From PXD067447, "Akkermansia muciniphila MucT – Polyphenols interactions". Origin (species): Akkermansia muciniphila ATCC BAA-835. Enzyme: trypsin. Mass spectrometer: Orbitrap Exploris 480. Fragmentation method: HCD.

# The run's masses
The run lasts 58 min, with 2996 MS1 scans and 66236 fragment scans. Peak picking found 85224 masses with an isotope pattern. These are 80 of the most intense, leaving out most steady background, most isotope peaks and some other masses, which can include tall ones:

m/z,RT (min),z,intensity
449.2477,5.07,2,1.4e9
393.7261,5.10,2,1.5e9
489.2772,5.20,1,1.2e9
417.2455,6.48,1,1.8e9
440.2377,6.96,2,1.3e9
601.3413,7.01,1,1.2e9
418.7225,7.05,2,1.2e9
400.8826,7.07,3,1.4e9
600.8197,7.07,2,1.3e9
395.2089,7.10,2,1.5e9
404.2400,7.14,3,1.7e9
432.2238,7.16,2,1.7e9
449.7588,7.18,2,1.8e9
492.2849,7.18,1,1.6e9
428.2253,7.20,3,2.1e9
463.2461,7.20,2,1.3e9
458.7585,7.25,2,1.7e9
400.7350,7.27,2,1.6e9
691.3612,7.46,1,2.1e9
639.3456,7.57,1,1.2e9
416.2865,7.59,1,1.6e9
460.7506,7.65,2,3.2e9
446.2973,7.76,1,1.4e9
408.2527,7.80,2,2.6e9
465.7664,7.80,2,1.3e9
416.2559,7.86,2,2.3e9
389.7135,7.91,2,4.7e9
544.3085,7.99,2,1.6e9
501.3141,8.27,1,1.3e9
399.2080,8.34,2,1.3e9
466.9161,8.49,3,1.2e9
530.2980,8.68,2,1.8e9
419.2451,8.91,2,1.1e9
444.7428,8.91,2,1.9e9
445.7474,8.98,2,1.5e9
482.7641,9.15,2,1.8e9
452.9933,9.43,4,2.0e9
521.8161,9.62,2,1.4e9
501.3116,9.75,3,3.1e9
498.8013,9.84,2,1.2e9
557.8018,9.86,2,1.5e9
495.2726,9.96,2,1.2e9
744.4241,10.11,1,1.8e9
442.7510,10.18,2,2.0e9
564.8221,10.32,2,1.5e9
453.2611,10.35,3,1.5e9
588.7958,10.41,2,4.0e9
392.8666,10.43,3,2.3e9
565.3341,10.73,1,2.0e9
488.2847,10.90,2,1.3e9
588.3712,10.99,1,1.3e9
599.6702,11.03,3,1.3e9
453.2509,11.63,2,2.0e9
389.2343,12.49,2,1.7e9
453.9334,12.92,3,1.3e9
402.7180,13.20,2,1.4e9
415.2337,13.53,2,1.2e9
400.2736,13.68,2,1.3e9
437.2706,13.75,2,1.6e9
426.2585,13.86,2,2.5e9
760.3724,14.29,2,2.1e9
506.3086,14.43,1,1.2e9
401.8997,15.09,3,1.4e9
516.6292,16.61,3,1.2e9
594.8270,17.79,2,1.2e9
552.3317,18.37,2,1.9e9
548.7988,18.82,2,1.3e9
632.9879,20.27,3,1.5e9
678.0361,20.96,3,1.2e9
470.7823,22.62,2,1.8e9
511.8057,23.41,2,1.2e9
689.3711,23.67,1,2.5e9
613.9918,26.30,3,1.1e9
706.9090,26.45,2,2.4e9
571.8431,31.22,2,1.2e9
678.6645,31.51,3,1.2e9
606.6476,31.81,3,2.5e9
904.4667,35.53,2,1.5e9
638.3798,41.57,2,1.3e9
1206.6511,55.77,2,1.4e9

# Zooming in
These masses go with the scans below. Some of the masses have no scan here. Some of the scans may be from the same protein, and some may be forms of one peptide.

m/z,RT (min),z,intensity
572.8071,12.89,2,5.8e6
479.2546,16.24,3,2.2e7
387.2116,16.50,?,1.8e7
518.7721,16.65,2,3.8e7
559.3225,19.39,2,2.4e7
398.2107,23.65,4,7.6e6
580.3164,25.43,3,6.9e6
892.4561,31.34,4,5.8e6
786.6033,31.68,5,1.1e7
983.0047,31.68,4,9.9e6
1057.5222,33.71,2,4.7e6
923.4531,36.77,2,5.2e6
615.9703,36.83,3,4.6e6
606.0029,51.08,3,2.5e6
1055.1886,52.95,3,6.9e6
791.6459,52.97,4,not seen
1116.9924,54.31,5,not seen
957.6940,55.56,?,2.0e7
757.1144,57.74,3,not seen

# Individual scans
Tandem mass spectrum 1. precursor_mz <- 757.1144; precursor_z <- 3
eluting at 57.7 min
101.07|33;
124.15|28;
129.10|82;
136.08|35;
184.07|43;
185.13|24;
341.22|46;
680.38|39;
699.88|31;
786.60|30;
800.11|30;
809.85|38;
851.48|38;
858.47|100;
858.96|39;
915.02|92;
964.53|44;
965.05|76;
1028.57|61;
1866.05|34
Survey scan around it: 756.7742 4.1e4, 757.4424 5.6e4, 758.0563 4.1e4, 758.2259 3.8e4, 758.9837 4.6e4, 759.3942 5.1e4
Possible peptides: no reliable match

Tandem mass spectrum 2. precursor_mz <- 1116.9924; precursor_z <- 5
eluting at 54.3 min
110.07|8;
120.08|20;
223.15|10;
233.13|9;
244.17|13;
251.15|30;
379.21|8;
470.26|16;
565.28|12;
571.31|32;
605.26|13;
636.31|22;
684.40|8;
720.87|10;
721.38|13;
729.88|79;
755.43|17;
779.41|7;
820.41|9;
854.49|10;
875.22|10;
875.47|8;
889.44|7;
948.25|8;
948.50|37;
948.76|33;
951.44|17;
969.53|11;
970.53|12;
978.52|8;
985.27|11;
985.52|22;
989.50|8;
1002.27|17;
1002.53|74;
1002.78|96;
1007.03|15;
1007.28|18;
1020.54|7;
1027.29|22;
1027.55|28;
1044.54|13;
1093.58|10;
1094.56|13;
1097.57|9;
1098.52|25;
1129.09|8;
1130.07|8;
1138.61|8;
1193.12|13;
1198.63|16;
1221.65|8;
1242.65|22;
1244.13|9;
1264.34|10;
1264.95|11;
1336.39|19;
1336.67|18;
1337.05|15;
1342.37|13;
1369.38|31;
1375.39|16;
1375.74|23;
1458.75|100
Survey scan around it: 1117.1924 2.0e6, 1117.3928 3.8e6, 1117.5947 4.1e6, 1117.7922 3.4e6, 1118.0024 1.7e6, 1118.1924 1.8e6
Possible peptides: no reliable match

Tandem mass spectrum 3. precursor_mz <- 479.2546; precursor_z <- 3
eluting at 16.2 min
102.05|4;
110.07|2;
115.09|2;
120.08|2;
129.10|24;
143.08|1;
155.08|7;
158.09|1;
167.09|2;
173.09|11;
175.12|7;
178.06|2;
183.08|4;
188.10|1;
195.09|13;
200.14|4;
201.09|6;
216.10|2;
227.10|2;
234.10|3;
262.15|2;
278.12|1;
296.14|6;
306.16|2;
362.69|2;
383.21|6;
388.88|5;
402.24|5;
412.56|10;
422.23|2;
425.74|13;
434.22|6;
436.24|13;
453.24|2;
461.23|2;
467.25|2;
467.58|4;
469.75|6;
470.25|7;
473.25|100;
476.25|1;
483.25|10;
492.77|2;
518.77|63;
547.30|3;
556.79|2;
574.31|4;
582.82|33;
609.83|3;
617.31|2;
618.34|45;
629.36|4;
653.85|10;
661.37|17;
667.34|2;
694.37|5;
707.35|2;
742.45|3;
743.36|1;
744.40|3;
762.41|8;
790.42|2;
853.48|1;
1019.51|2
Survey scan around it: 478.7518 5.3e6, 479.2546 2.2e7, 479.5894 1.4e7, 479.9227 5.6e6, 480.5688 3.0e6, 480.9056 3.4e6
Possible peptides:
#1 EAAKADRFIQMR (prob. 99%)
Source protein: Trypsin-like protein serine protease typically periplasmic contain C-terminal PDZ domain-like protein (Amuc_0670, B2UPX2)
Ions assigned:
ion	m/z
y(1)+	175.12
y(2)+	306.16
y(3)+	434.22
y(4)+	547.30
y(5)+	694.37
y(6)++	425.74
y(7)++	483.25
y(8)++	518.77
y(9)++	582.82
y(9)+++	388.88
y(10)++	618.34
y(10)+++	412.56
y(11)++	653.85
y(11)+++	436.24
b(2)+	201.09
y(1)-NH3+	158.09
y(8)-NH3+	1019.51
y(9)-NH3++	574.31
y(10)-NH3++	609.83
b(2)-H2O+	183.08
b(5)-H2O+	453.24
b(7)-H2O++	362.69
b(9)-H2O++	492.77
b(10)-H2O++	556.79
a(1)+	102.05
a(2)+	173.09
precursor-H2O+++	473.25
int(AA-CO)	115.09
int(AA)	143.08
int(AK)	200.14
imm. F	120.08

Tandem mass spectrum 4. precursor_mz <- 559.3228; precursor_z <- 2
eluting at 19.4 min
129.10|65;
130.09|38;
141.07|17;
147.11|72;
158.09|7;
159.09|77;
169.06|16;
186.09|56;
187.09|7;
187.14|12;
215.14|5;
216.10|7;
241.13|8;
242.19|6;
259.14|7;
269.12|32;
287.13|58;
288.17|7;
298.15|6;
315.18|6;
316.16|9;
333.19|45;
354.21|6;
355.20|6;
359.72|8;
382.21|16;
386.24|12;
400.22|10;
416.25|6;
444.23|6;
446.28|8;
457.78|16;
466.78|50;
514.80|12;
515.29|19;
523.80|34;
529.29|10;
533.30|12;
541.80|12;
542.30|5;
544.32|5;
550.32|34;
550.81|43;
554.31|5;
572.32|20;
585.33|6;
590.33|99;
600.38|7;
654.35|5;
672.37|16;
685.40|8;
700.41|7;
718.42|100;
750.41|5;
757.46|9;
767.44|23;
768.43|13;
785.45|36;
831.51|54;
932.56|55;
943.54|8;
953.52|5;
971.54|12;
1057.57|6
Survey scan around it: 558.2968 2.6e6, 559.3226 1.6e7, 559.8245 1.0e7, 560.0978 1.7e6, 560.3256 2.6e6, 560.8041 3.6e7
Possible peptides:
#1 ANTLKGSLWK (prob. 99%)
Source protein: N-acylglucosamine 2-epimerase (Amuc_1947, B2UNP4)
Ions assigned:
ion	m/z
y(1)+	147.11
y(2)+	333.19
y(3)+	446.28
y(4)+	533.30
y(5)+	590.33
y(6)+	718.42
y(6)++	359.72
y(7)+	831.51
y(8)+	932.56
y(8)++	466.78
y(9)++	523.80
b(2)+	186.09
b(3)+	287.13
b(4)+	400.22
b(6)+	585.33
b(7)+	672.37
b(8)+	785.45
b(9)+	971.54
y(1)-H2O+	129.10
y(1)-NH3+	130.09
y(2)-H2O+	315.18
y(2)-NH3+	316.16
y(4)-H2O+	515.29
y(5)-H2O+	572.32
y(6)-H2O+	700.41
y(8)-H2O++	457.78
y(9)-H2O++	514.80
b(2)-NH3+	169.06
b(3)-H2O+	269.12
b(4)-H2O+	382.21
b(7)-H2O+	654.35
b(8)-H2O+	767.44
b(9)-H2O+	953.52
a(2)+	158.09
a(3)+	259.14
a(8)+	757.46
a(9)+	943.54
precursor-H2O++	550.32
precursor-NH3++	550.81
int(TL-CO)	187.14
int(TL)	215.14
int(NT)	216.10
int(LK)	242.19
int(LKGS)	386.24
int(GSLW)	444.23
imm. W	159.09

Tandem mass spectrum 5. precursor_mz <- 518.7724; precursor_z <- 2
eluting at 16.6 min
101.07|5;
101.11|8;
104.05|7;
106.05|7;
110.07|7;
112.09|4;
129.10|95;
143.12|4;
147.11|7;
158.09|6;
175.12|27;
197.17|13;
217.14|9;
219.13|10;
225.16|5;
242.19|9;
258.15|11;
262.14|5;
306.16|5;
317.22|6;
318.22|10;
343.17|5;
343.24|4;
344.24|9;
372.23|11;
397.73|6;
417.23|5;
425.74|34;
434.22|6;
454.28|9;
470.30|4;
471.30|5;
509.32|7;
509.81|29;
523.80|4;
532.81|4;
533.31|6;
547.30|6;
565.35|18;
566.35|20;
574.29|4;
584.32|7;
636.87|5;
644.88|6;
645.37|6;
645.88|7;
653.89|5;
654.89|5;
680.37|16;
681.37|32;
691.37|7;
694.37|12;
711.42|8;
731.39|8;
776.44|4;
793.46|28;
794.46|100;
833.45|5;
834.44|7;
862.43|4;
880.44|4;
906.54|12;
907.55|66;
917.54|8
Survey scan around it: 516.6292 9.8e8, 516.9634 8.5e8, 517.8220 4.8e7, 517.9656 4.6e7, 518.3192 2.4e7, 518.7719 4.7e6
Compared with scan 3, the neutral mass is about 399.21 Da lighter. The peaks in common include scan 3's y(1)+, y(2)+, y(3)+, y(4)+, y(5)+ and y(6)++.
Possible peptides:
#1 ADRFIQMR (prob. 99%)
Source protein: Trypsin-like protein serine protease typically periplasmic contain C-terminal PDZ domain-like protein (Amuc_0670, B2UPX2)
Ions assigned:
ion	m/z
y(1)+	175.12
y(2)+	306.16
y(3)+	434.22
y(4)+	547.30
y(5)+	694.37
y(6)++	425.74
b(3)+	343.17
b(6)+	731.39
b(7)+	862.43
y(1)-NH3+	158.09
y(6)-NH3+	833.45
y(6)-NH3++	417.23
a(7)+	834.44
imm. Q	101.07
imm. M	104.05
imm. R-NH3	112.09

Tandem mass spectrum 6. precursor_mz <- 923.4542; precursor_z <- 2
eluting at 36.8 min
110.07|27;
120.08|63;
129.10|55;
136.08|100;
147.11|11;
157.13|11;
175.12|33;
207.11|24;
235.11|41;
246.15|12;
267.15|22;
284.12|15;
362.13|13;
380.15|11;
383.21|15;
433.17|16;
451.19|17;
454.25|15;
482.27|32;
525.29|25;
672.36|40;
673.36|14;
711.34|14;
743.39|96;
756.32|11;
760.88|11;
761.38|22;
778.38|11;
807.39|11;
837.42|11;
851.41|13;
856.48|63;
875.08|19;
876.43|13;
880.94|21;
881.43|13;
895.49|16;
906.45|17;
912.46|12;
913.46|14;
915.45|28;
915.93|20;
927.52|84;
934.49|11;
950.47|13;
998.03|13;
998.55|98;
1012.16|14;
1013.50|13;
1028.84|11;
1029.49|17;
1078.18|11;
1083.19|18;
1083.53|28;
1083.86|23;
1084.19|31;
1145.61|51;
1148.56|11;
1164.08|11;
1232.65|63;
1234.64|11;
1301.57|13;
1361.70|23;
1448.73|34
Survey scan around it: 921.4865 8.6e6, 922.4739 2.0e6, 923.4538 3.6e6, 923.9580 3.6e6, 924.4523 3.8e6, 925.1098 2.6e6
Possible peptides:
#1 YAYSESFAAIAFAAHAR (prob. 99%)
Source protein: N-acylglucosamine 2-epimerase (Amuc_1947, B2UNP4)
Ions assigned:
ion	m/z
y(1)+	175.12
y(2)+	246.15
y(3)+	383.21
y(4)+	454.25
y(5)+	525.29
y(6)+	672.36
y(7)+	743.39
y(8)+	856.48
y(9)+	927.52
y(10)+	998.55
y(11)+	1145.61
y(12)+	1232.65
y(13)+	1361.70
y(14)+	1448.73
b(2)+	235.11
a(2)+	207.11
imm. H	110.07
imm. F	120.08
imm. Y	136.08

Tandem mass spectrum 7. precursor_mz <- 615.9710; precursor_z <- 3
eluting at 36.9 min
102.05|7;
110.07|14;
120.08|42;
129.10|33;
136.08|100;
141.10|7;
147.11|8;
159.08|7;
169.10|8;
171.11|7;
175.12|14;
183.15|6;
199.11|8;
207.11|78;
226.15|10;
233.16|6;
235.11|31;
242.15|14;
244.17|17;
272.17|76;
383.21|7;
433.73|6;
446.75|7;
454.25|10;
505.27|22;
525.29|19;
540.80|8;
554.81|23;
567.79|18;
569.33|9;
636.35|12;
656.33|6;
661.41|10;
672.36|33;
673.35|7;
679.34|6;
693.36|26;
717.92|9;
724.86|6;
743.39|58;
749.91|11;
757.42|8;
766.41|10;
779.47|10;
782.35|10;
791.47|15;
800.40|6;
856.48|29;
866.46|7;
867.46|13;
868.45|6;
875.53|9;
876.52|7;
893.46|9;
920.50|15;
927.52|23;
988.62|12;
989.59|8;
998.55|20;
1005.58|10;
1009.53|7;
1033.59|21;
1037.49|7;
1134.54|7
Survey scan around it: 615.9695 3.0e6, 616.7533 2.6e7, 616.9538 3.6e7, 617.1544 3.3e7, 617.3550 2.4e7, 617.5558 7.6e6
Same neutral mass as scan 6, in a different charge state and at about the same time. The peaks in common include that scan's y(1)+, y(4)+, y(5)+, y(6)+, y(7)+, y(8)+, y(9)+ and y(10)+.
Possible peptides:
#1 YAYSESFAAIAFAAHAR (prob. 99%)
Source protein: N-acylglucosamine 2-epimerase (Amuc_1947, B2UNP4)
Ions assigned:
ion	m/z
y(1)+	175.12
y(4)+	454.25
y(5)+	525.29
y(6)+	672.36
y(7)+	743.39
y(8)+	856.48
y(9)+	927.52
y(10)+	998.55
b(2)+	235.11
a(2)+	207.11
imm. E	102.05
imm. H	110.07
imm. F	120.08
imm. Y	136.08

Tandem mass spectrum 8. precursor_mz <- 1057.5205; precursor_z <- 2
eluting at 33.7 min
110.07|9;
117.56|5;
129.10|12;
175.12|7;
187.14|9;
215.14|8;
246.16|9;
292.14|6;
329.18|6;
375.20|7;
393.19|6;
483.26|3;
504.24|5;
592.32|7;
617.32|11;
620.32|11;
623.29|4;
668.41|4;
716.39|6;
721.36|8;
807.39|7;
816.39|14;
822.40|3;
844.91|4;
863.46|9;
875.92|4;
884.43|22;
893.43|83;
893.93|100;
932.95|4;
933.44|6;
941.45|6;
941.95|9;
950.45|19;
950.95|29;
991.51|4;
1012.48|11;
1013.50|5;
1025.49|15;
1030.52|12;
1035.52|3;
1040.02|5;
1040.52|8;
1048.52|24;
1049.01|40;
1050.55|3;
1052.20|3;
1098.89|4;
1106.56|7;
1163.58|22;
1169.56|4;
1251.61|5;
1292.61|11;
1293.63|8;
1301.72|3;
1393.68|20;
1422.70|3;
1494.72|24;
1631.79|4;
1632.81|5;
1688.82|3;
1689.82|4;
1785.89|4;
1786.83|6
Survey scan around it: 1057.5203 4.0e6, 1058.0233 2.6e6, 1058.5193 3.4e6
Possible peptides:
#1 TLNPGHTTEGGWFVLEEAR (prob. 99%)
Source protein: N-acylglucosamine 2-epimerase (Amuc_1947, B2UNP4)
Ions assigned:
ion	m/z
y(1)+	175.12
y(2)+	246.16
y(3)+	375.20
y(4)+	504.24
y(5)+	617.32
y(6)+	716.39
y(7)+	863.46
y(9)+	1106.56
y(10)+	1163.58
y(11)+	1292.61
y(12)+	1393.68
y(13)+	1494.72
y(14)+	1631.79
y(14)++	816.39
y(15)+	1688.82
y(15)++	844.91
y(16)++	893.43
y(17)++	950.45
b(2)+	215.14
b(3)+	329.18
b(5)+	483.26
b(6)+	620.32
b(7)+	721.36
b(8)+	822.40
y(14)-H2O++	807.39
y(16)-H2O++	884.43
y(17)-H2O++	941.45
y(17)-NH3++	941.95
b(9)-H2O+	933.44
a(2)+	187.14
a(6)+	592.32
precursor-H2O++	1048.52
precursor-NH3++	1049.01
int(PGH)	292.14
int(PGHT)	393.19
imm. H	110.07
y(16)++ iso1	893.93
y(17)++ iso1	950.95
y(14)+ iso1	1632.81
y(15)+ iso1	1689.82

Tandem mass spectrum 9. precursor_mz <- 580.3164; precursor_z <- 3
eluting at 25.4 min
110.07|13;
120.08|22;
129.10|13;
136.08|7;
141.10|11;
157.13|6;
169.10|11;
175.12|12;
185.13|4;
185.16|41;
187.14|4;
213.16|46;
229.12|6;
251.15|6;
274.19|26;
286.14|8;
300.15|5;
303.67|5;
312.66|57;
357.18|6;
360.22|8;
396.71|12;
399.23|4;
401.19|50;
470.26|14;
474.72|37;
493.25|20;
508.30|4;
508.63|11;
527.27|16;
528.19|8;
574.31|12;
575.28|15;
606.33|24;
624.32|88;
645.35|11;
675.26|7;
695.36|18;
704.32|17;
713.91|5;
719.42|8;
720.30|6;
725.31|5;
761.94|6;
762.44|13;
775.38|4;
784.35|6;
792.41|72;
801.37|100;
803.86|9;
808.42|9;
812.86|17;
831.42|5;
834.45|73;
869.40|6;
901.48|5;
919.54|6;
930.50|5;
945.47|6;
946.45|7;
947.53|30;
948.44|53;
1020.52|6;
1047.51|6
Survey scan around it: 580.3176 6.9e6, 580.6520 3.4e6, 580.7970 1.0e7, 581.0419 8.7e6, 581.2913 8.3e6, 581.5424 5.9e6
Possible peptides:
#1 HLNQLLDLPAPGGTHR (prob. 99%)
Source protein: Trypsin-like protein serine protease typically periplasmic contain C-terminal PDZ domain-like protein (Amuc_0670, B2UPX2)
Ions assigned:
ion	m/z
y(1)+	175.12
y(5)+	527.27
y(6)+	624.32
y(6)++	312.66
y(7)+	695.36
y(8)+	792.41
y(8)++	396.71
y(10)+	1020.52
b(2)+	251.15
b(4)+	493.25
b(5)+	606.33
b(5)++	303.67
b(6)+	719.42
b(7)+	834.45
b(8)+	947.53
y(8)-NH3+	775.38
b(8)-NH3+	930.50
precursor-H2O+++	574.31
int(PA-CO)	141.10
int(PA)	169.10
int(LD)	229.12
int(QLLD)	470.26
imm. H	110.07

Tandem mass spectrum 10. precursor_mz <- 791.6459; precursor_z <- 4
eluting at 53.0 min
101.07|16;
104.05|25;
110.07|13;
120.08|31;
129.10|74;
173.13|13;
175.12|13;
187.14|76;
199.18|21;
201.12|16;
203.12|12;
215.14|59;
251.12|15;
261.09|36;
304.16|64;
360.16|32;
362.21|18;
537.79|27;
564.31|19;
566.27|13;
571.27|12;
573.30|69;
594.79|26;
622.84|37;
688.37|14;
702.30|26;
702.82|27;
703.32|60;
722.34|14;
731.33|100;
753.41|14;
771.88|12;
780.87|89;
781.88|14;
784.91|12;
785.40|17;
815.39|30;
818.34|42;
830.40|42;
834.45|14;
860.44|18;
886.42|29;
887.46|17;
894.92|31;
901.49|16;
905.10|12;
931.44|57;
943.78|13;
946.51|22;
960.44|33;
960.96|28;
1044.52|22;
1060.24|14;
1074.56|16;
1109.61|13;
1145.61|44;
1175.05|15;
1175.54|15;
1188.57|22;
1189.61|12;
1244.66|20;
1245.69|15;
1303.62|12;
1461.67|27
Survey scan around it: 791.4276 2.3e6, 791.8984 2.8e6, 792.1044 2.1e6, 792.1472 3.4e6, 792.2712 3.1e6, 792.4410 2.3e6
Possible peptides:
#1 TLFMKPDIQAVMEVVGTDGSIIDHFDER (prob. 99%)
Source protein: N-acylglucosamine 2-epimerase (Amuc_1947, B2UNP4)
Ions assigned:
ion	m/z
y(1)+	175.12
y(2)+	304.16
y(4)+	566.27
y(5)+	703.32
y(6)+	818.34
y(7)+	931.44
y(8)+	1044.52
y(10)+	1188.57
y(10)++	594.79
y(12)++	702.82
y(13)+	1461.67
y(13)++	731.33
y(14)++	780.87
y(15)++	830.40
y(16)++	894.92
y(17)++	960.44
b(2)+	215.14
b(3)+	362.21
b(8)+	946.51
b(9)+	1074.56
b(9)++	537.79
b(10)+	1145.61
b(10)++	573.30
b(11)+	1244.66
b(11)++	622.84
b(12)++	688.37
y(13)-H2O++	722.34
y(16)-NH3++	886.42
a(2)+	187.14
int(SI-CO)	173.13
int(SI)	201.12
int(ME)	261.09
int(VME)	360.16
imm. Q	101.07
imm. M	104.05
imm. H	110.07
imm. F	120.08

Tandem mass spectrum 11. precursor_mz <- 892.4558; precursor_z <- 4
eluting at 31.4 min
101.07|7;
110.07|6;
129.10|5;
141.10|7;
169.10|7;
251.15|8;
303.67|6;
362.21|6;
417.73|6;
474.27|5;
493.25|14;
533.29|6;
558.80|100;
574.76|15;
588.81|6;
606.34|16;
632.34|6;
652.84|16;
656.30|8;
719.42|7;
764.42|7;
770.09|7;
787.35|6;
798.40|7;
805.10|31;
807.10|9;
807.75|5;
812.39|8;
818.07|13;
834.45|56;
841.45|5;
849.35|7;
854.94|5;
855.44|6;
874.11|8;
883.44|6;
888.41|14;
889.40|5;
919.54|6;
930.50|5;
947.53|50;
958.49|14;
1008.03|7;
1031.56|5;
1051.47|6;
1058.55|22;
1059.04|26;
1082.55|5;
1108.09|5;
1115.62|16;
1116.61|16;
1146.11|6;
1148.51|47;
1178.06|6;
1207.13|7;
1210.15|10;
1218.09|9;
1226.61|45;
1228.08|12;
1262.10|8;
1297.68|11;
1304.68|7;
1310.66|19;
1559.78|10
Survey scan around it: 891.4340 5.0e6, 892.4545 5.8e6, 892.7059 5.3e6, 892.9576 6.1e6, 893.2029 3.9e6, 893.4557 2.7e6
Against scan 9, the neutral mass is about 1827.87 Da heavier. Shared peaks include scan 9's b(2)+, b(4)+, b(5)+, b(5)++, b(6)+, b(7)+ and b(8)+.
Possible peptides:
#1 HLNQLLDLPAPGGTHRIEVTQQPYTMYMSQK (prob. 99%)
Source protein: Trypsin-like protein serine protease typically periplasmic contain C-terminal PDZ domain-like protein (Amuc_0670, B2UPX2)
Ions assigned:
ion	m/z
y(3)+	362.21
y(5)+	656.30
y(6)+	787.35
y(8)+	1051.47
y(9)+	1148.51
y(9)++	574.76
y(20)++	1178.06
y(21)+++	818.07
y(22)++	1262.10
y(23)+++	874.11
b(2)+	251.15
b(4)+	493.25
b(5)+	606.34
b(5)++	303.67
b(6)+	719.42
b(7)+	834.45
b(7)++	417.73
b(8)+	947.53
b(8)++	474.27
b(10)+	1115.62
b(19)++	1031.56
b(21)++	1146.11
b(21)+++	764.42
b(22)++	1210.15
b(22)+++	807.10
y(1)-H2O+	129.10
y(21)-NH3++	1218.09
b(8)-NH3+	930.50
a(8)+	919.54
int(PA-CO)	141.10
int(PA)	169.10
imm. Q	101.07
imm. H	110.07

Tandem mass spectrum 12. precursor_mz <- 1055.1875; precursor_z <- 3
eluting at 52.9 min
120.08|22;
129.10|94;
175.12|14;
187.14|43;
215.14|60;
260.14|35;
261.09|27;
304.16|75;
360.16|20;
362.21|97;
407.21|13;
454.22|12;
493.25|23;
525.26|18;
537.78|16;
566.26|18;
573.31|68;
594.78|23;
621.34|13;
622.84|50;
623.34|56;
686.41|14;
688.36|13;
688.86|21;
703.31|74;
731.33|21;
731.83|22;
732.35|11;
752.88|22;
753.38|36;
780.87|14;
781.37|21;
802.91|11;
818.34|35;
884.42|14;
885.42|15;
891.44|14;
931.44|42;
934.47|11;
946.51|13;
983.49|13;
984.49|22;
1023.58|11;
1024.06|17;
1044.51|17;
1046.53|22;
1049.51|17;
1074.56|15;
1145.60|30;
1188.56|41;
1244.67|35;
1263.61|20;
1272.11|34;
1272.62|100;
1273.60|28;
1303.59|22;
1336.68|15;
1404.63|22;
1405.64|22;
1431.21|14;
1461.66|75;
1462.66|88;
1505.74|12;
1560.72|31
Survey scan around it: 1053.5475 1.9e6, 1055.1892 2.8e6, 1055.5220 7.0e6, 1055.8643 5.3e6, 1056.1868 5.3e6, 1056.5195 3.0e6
The same neutral mass as scan 10, in a different charge state and at about the same time. Recurring here: scan 10's y(6)+, y(7)+, y(8)+, y(10)+, y(10)++, y(13)+, y(13)++ and y(14)++.
Possible peptides:
#1 TLFMKPDIQAVMEVVGTDGSIIDHFDER (prob. 99%)
Source protein: N-acylglucosamine 2-epimerase (Amuc_1947, B2UNP4)
Ions assigned:
ion	m/z
y(1)+	175.12
y(2)+	304.16
y(4)+	566.26
y(5)+	703.31
y(6)+	818.34
y(7)+	931.44
y(8)+	1044.51
y(10)+	1188.56
y(10)++	594.78
y(11)+	1303.59
y(12)+	1404.63
y(13)+	1461.66
y(13)++	731.33
y(14)+	1560.72
y(14)++	780.87
y(23)++	1272.11
b(2)+	215.14
b(3)+	362.21
b(4)+	493.25
b(5)+	621.34
b(8)+	946.51
b(9)+	1074.56
b(9)++	537.78
b(10)+	1145.60
b(10)++	573.31
b(11)+	1244.67
b(11)++	622.84
b(12)++	688.36
b(13)++	752.88
y(23)-NH3++	1263.61
a(2)+	187.14
precursor-NH3+++	1049.51
int(MK)	260.14
int(ME)	261.09
int(VME)	360.16
int(FMK)	407.21
int(PDIQA)	525.26
imm. F	120.08
b(11)++ iso1	623.34
b(12)++ iso1	688.86
y(13)++ iso1	731.83
b(13)++ iso1	753.38
y(23)++ iso1	1272.62
y(12)+ iso1	1405.64
y(13)+ iso1	1462.66

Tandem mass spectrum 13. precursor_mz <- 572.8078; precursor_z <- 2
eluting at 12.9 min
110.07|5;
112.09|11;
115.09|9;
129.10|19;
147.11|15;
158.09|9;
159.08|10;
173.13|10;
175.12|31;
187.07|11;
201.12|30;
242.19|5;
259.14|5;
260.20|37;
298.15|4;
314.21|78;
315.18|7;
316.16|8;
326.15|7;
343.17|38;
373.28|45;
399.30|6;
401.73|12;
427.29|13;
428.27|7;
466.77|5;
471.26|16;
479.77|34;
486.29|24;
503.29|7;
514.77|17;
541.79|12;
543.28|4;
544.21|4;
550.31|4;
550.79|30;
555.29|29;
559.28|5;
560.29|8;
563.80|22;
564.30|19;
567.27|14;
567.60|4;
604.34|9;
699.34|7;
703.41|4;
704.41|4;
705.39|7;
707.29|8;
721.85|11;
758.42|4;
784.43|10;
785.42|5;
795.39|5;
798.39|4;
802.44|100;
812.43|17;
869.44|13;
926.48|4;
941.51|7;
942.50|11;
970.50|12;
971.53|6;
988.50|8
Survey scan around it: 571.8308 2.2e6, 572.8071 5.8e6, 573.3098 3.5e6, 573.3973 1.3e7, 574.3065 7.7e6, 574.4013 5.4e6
Possible peptides:
#1 GERPTTGLGTR (prob. 99%)
Source protein: N-acylglucosamine 2-epimerase (Amuc_1947, B2UNP4)
Ions assigned:
ion	m/z
y(1)+	175.12
y(5)+	503.29
y(6)+	604.34
y(7)+	705.39
y(8)+	802.44
y(8)++	401.73
y(9)++	479.77
b(2)+	187.07
b(3)+	343.17
b(7)+	699.34
b(8)+	812.43
b(9)+	869.44
b(10)+	970.50
y(1)-NH3+	158.09
y(2)-NH3+	259.14
y(3)-NH3+	316.16
y(8)-H2O+	784.43
y(8)-NH3+	785.42
y(9)-NH3+	941.51
y(9)-NH3++	471.26
b(3)-NH3+	326.15
a(2)+	159.08
a(3)+	315.18
a(10)+	942.50
precursor-H2O++	563.80
precursor-NH3++	564.30
imm. R-NH3	112.09

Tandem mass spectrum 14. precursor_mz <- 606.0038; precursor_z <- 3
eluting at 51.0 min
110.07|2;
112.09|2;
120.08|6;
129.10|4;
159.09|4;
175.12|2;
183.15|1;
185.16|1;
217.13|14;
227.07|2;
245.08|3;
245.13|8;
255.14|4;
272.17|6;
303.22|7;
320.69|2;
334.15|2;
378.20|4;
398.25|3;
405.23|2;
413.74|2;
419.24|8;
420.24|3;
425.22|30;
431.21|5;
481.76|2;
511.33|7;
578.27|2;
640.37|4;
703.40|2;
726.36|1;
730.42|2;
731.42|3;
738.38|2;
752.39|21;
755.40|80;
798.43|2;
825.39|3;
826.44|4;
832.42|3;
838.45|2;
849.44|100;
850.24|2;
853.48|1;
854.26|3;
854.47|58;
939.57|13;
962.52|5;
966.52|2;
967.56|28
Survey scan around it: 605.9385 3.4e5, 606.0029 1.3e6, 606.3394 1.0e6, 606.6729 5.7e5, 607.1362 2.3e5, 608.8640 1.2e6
Possible peptides:
#1 RQLLEDVLPFWFPR (prob. 99%)
Source protein: N-acylglucosamine 2-epimerase (Amuc_1947, B2UNP4)
Ions assigned:
ion	m/z
y(1)+	175.12
y(2)+	272.17
y(3)+	419.24
y(5)+	752.39
y(6)+	849.44
y(6)++	425.22
y(7)+	962.52
y(7)++	481.76
b(3)+	398.25
b(4)+	511.33
b(5)+	640.37
b(5)++	320.69
b(6)+	755.40
b(6)++	378.20
b(7)+	854.47
b(8)+	967.56
y(2)-NH3+	255.14
y(6)-NH3+	832.42
b(6)-NH3+	738.38
a(8)+	939.57
int(PF-CO)	217.13
int(ED-H2O)	227.07
int(ED)	245.08
int(PF)	245.13
int(FW)	334.15
int(PFW)	431.21
imm. R-NH3	112.09
imm. F	120.08
imm. W	159.09

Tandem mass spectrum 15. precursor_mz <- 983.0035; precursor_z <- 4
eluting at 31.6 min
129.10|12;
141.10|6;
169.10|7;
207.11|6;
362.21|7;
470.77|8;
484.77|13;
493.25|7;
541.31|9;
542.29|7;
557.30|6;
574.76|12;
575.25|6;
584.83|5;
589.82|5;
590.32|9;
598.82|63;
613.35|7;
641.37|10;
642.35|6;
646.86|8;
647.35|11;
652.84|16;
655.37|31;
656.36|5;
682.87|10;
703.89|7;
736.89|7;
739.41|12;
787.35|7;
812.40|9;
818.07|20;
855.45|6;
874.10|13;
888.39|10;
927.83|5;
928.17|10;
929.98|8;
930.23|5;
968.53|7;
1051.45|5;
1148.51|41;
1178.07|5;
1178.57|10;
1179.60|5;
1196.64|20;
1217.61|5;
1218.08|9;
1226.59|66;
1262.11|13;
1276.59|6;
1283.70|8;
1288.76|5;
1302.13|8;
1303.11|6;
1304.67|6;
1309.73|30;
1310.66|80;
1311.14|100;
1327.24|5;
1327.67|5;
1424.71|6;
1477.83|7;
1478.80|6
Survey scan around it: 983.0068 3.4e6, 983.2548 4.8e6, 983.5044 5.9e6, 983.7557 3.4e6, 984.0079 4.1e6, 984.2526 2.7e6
Against scan 11, the neutral mass is about 362.19 Da heavier. Shared peaks include that scan's y(3)+, y(6)+, y(9)+, y(9)++, y(20)++, y(21)+++, y(22)++ and y(23)+++. Moved by the same mass, divided by the ion's charge: scan 11's b(2)+ to 613.35 (b(5)+ here), b(4)+ to 855.45 (b(7)+ here), b(5)+ to 968.53 (b(8)+ here), b(5)++ to 484.77 (b(8)++ here), b(7)+ to 1196.64 (b(10)+ here).
Possible peptides:
#1 SFKHLNQLLDLPAPGGTHRIEVTQQPYTMYMSQK (prob. 90%)
Source protein: Trypsin-like protein serine protease typically periplasmic contain C-terminal PDZ domain-like protein (Amuc_0670, B2UPX2)
Ions assigned:
ion	m/z
y(3)+	362.21
y(4)+	493.25
y(6)+	787.35
y(7)+	888.39
y(8)+	1051.45
y(9)+	1148.51
y(9)++	574.76
y(10)+	1276.59
y(20)++	1178.07
y(21)++	1226.59
y(21)+++	818.07
y(22)++	1262.11
y(23)++	1310.66
y(23)+++	874.10
y(25)++	1424.71
b(5)+	613.35
b(7)+	855.45
b(8)+	968.53
b(8)++	484.77
b(9)++	541.31
b(10)+	1196.64
b(10)++	598.82
b(11)+	1309.73
b(11)++	655.37
b(12)++	703.89
b(13)+	1477.83
b(13)++	739.41
b(24)++	1327.24
b(25)+++	927.83
y(1)-H2O+	129.10
y(21)-H2O++	1217.61
y(21)-NH3++	1218.08
y(23)-NH3++	1302.13
b(10)-NH3+	1179.60
b(10)-H2O++	589.82
b(10)-NH3++	590.32
b(11)-NH3++	646.86
a(2)+	207.11
int(PA-CO)	141.10
int(PA)	169.10
b(25)+++ iso1	928.17
y(20)++ iso1	1178.57

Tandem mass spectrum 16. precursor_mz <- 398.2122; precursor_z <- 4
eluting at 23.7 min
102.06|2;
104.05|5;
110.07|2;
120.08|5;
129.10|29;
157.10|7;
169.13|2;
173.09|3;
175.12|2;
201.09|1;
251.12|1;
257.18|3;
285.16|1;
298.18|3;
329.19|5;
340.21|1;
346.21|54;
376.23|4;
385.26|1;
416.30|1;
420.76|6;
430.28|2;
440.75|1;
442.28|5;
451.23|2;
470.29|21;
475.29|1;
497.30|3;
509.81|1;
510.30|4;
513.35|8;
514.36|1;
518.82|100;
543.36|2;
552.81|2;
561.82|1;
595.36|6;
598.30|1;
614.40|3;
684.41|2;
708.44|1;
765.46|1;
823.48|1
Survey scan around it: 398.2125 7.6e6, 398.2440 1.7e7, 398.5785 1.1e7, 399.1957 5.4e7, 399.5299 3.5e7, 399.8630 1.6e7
Possible peptides:
#1 MFFHVAADGTPIRK (prob. 60%)
#2 another sequence or form (prob. 40%)
Source protein: N-acylglucosamine 2-epimerase (Amuc_1947, B2UNP4), if the peptide is right
Ions assigned:
ion	m/z
y(3)+	416.30
y(4)+	513.35
y(4)++	257.18
y(5)+	614.40
y(1)-H2O+	129.10
a(2)+	251.12
imm. M	104.05
imm. H	110.07
imm. F	120.08

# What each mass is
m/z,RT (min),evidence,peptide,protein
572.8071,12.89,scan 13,GERPTTGLGTR,N-acylglucosamine 2-epimerase (B2UNP4)
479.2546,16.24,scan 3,EAAKADRFIQMR,Trypsin-like protein serine protease typically periplasmic contain C-terminal PDZ domain-like protein (B2UPX2)
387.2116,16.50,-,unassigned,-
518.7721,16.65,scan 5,ADRFIQMR,Trypsin-like protein serine protease typically periplasmic contain C-terminal PDZ domain-like protein (B2UPX2)
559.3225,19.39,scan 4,ANTLKGSLWK,N-acylglucosamine 2-epimerase (B2UNP4)
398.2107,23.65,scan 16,MFFHVAADGTPIRK (uncertain),"N-acylglucosamine 2-epimerase (B2UNP4), if the peptide is right"
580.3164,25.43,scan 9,HLNQLLDLPAPGGTHR,Trypsin-like protein serine protease typically periplasmic contain C-terminal PDZ domain-like protein (B2UPX2)
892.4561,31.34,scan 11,HLNQLLDLPAPGGTHRIEVTQQPYTMYMSQK,Trypsin-like protein serine protease typically periplasmic contain C-terminal PDZ domain-like protein (B2UPX2)
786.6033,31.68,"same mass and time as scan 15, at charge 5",SFKHLNQLLDLPAPGGTHRIEVTQQPYTMYMSQK,Trypsin-like protein serine protease typically periplasmic contain C-terminal PDZ domain-like protein (B2UPX2)
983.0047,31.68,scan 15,SFKHLNQLLDLPAPGGTHRIEVTQQPYTMYMSQK,Trypsin-like protein serine protease typically periplasmic contain C-terminal PDZ domain-like protein (B2UPX2)
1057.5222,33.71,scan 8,TLNPGHTTEGGWFVLEEAR,N-acylglucosamine 2-epimerase (B2UNP4)
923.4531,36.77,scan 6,YAYSESFAAIAFAAHAR,N-acylglucosamine 2-epimerase (B2UNP4)
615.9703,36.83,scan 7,YAYSESFAAIAFAAHAR,N-acylglucosamine 2-epimerase (B2UNP4)
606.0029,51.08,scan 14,RQLLEDVLPFWFPR,N-acylglucosamine 2-epimerase (B2UNP4)
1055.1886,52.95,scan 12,TLFMKPDIQAVMEVVGTDGSIIDHFDER,N-acylglucosamine 2-epimerase (B2UNP4)
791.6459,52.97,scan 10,TLFMKPDIQAVMEVVGTDGSIIDHFDER,N-acylglucosamine 2-epimerase (B2UNP4)
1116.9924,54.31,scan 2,unassigned,-
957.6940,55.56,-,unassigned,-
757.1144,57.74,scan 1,unassigned,-

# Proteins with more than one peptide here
- Scans 3, 5, 9, 11 and 15: 5 peptides of Trypsin-like protein serine protease typically periplasmic contain C-terminal PDZ domain-like protein (Amuc_0670, B2UPX2). These scans cover residues 473-518 of its 526 residues.
- Scans 4, 6, 7, 8, 10, 12, 13 and 14: 6 peptides of N-acylglucosamine 2-epimerase (Amuc_1947, B2UNP4). These scans cover residues 16-29, 117-133, 167-177, 211-257 and 365-374 of its 393 residues. Scan 16 may belong here too.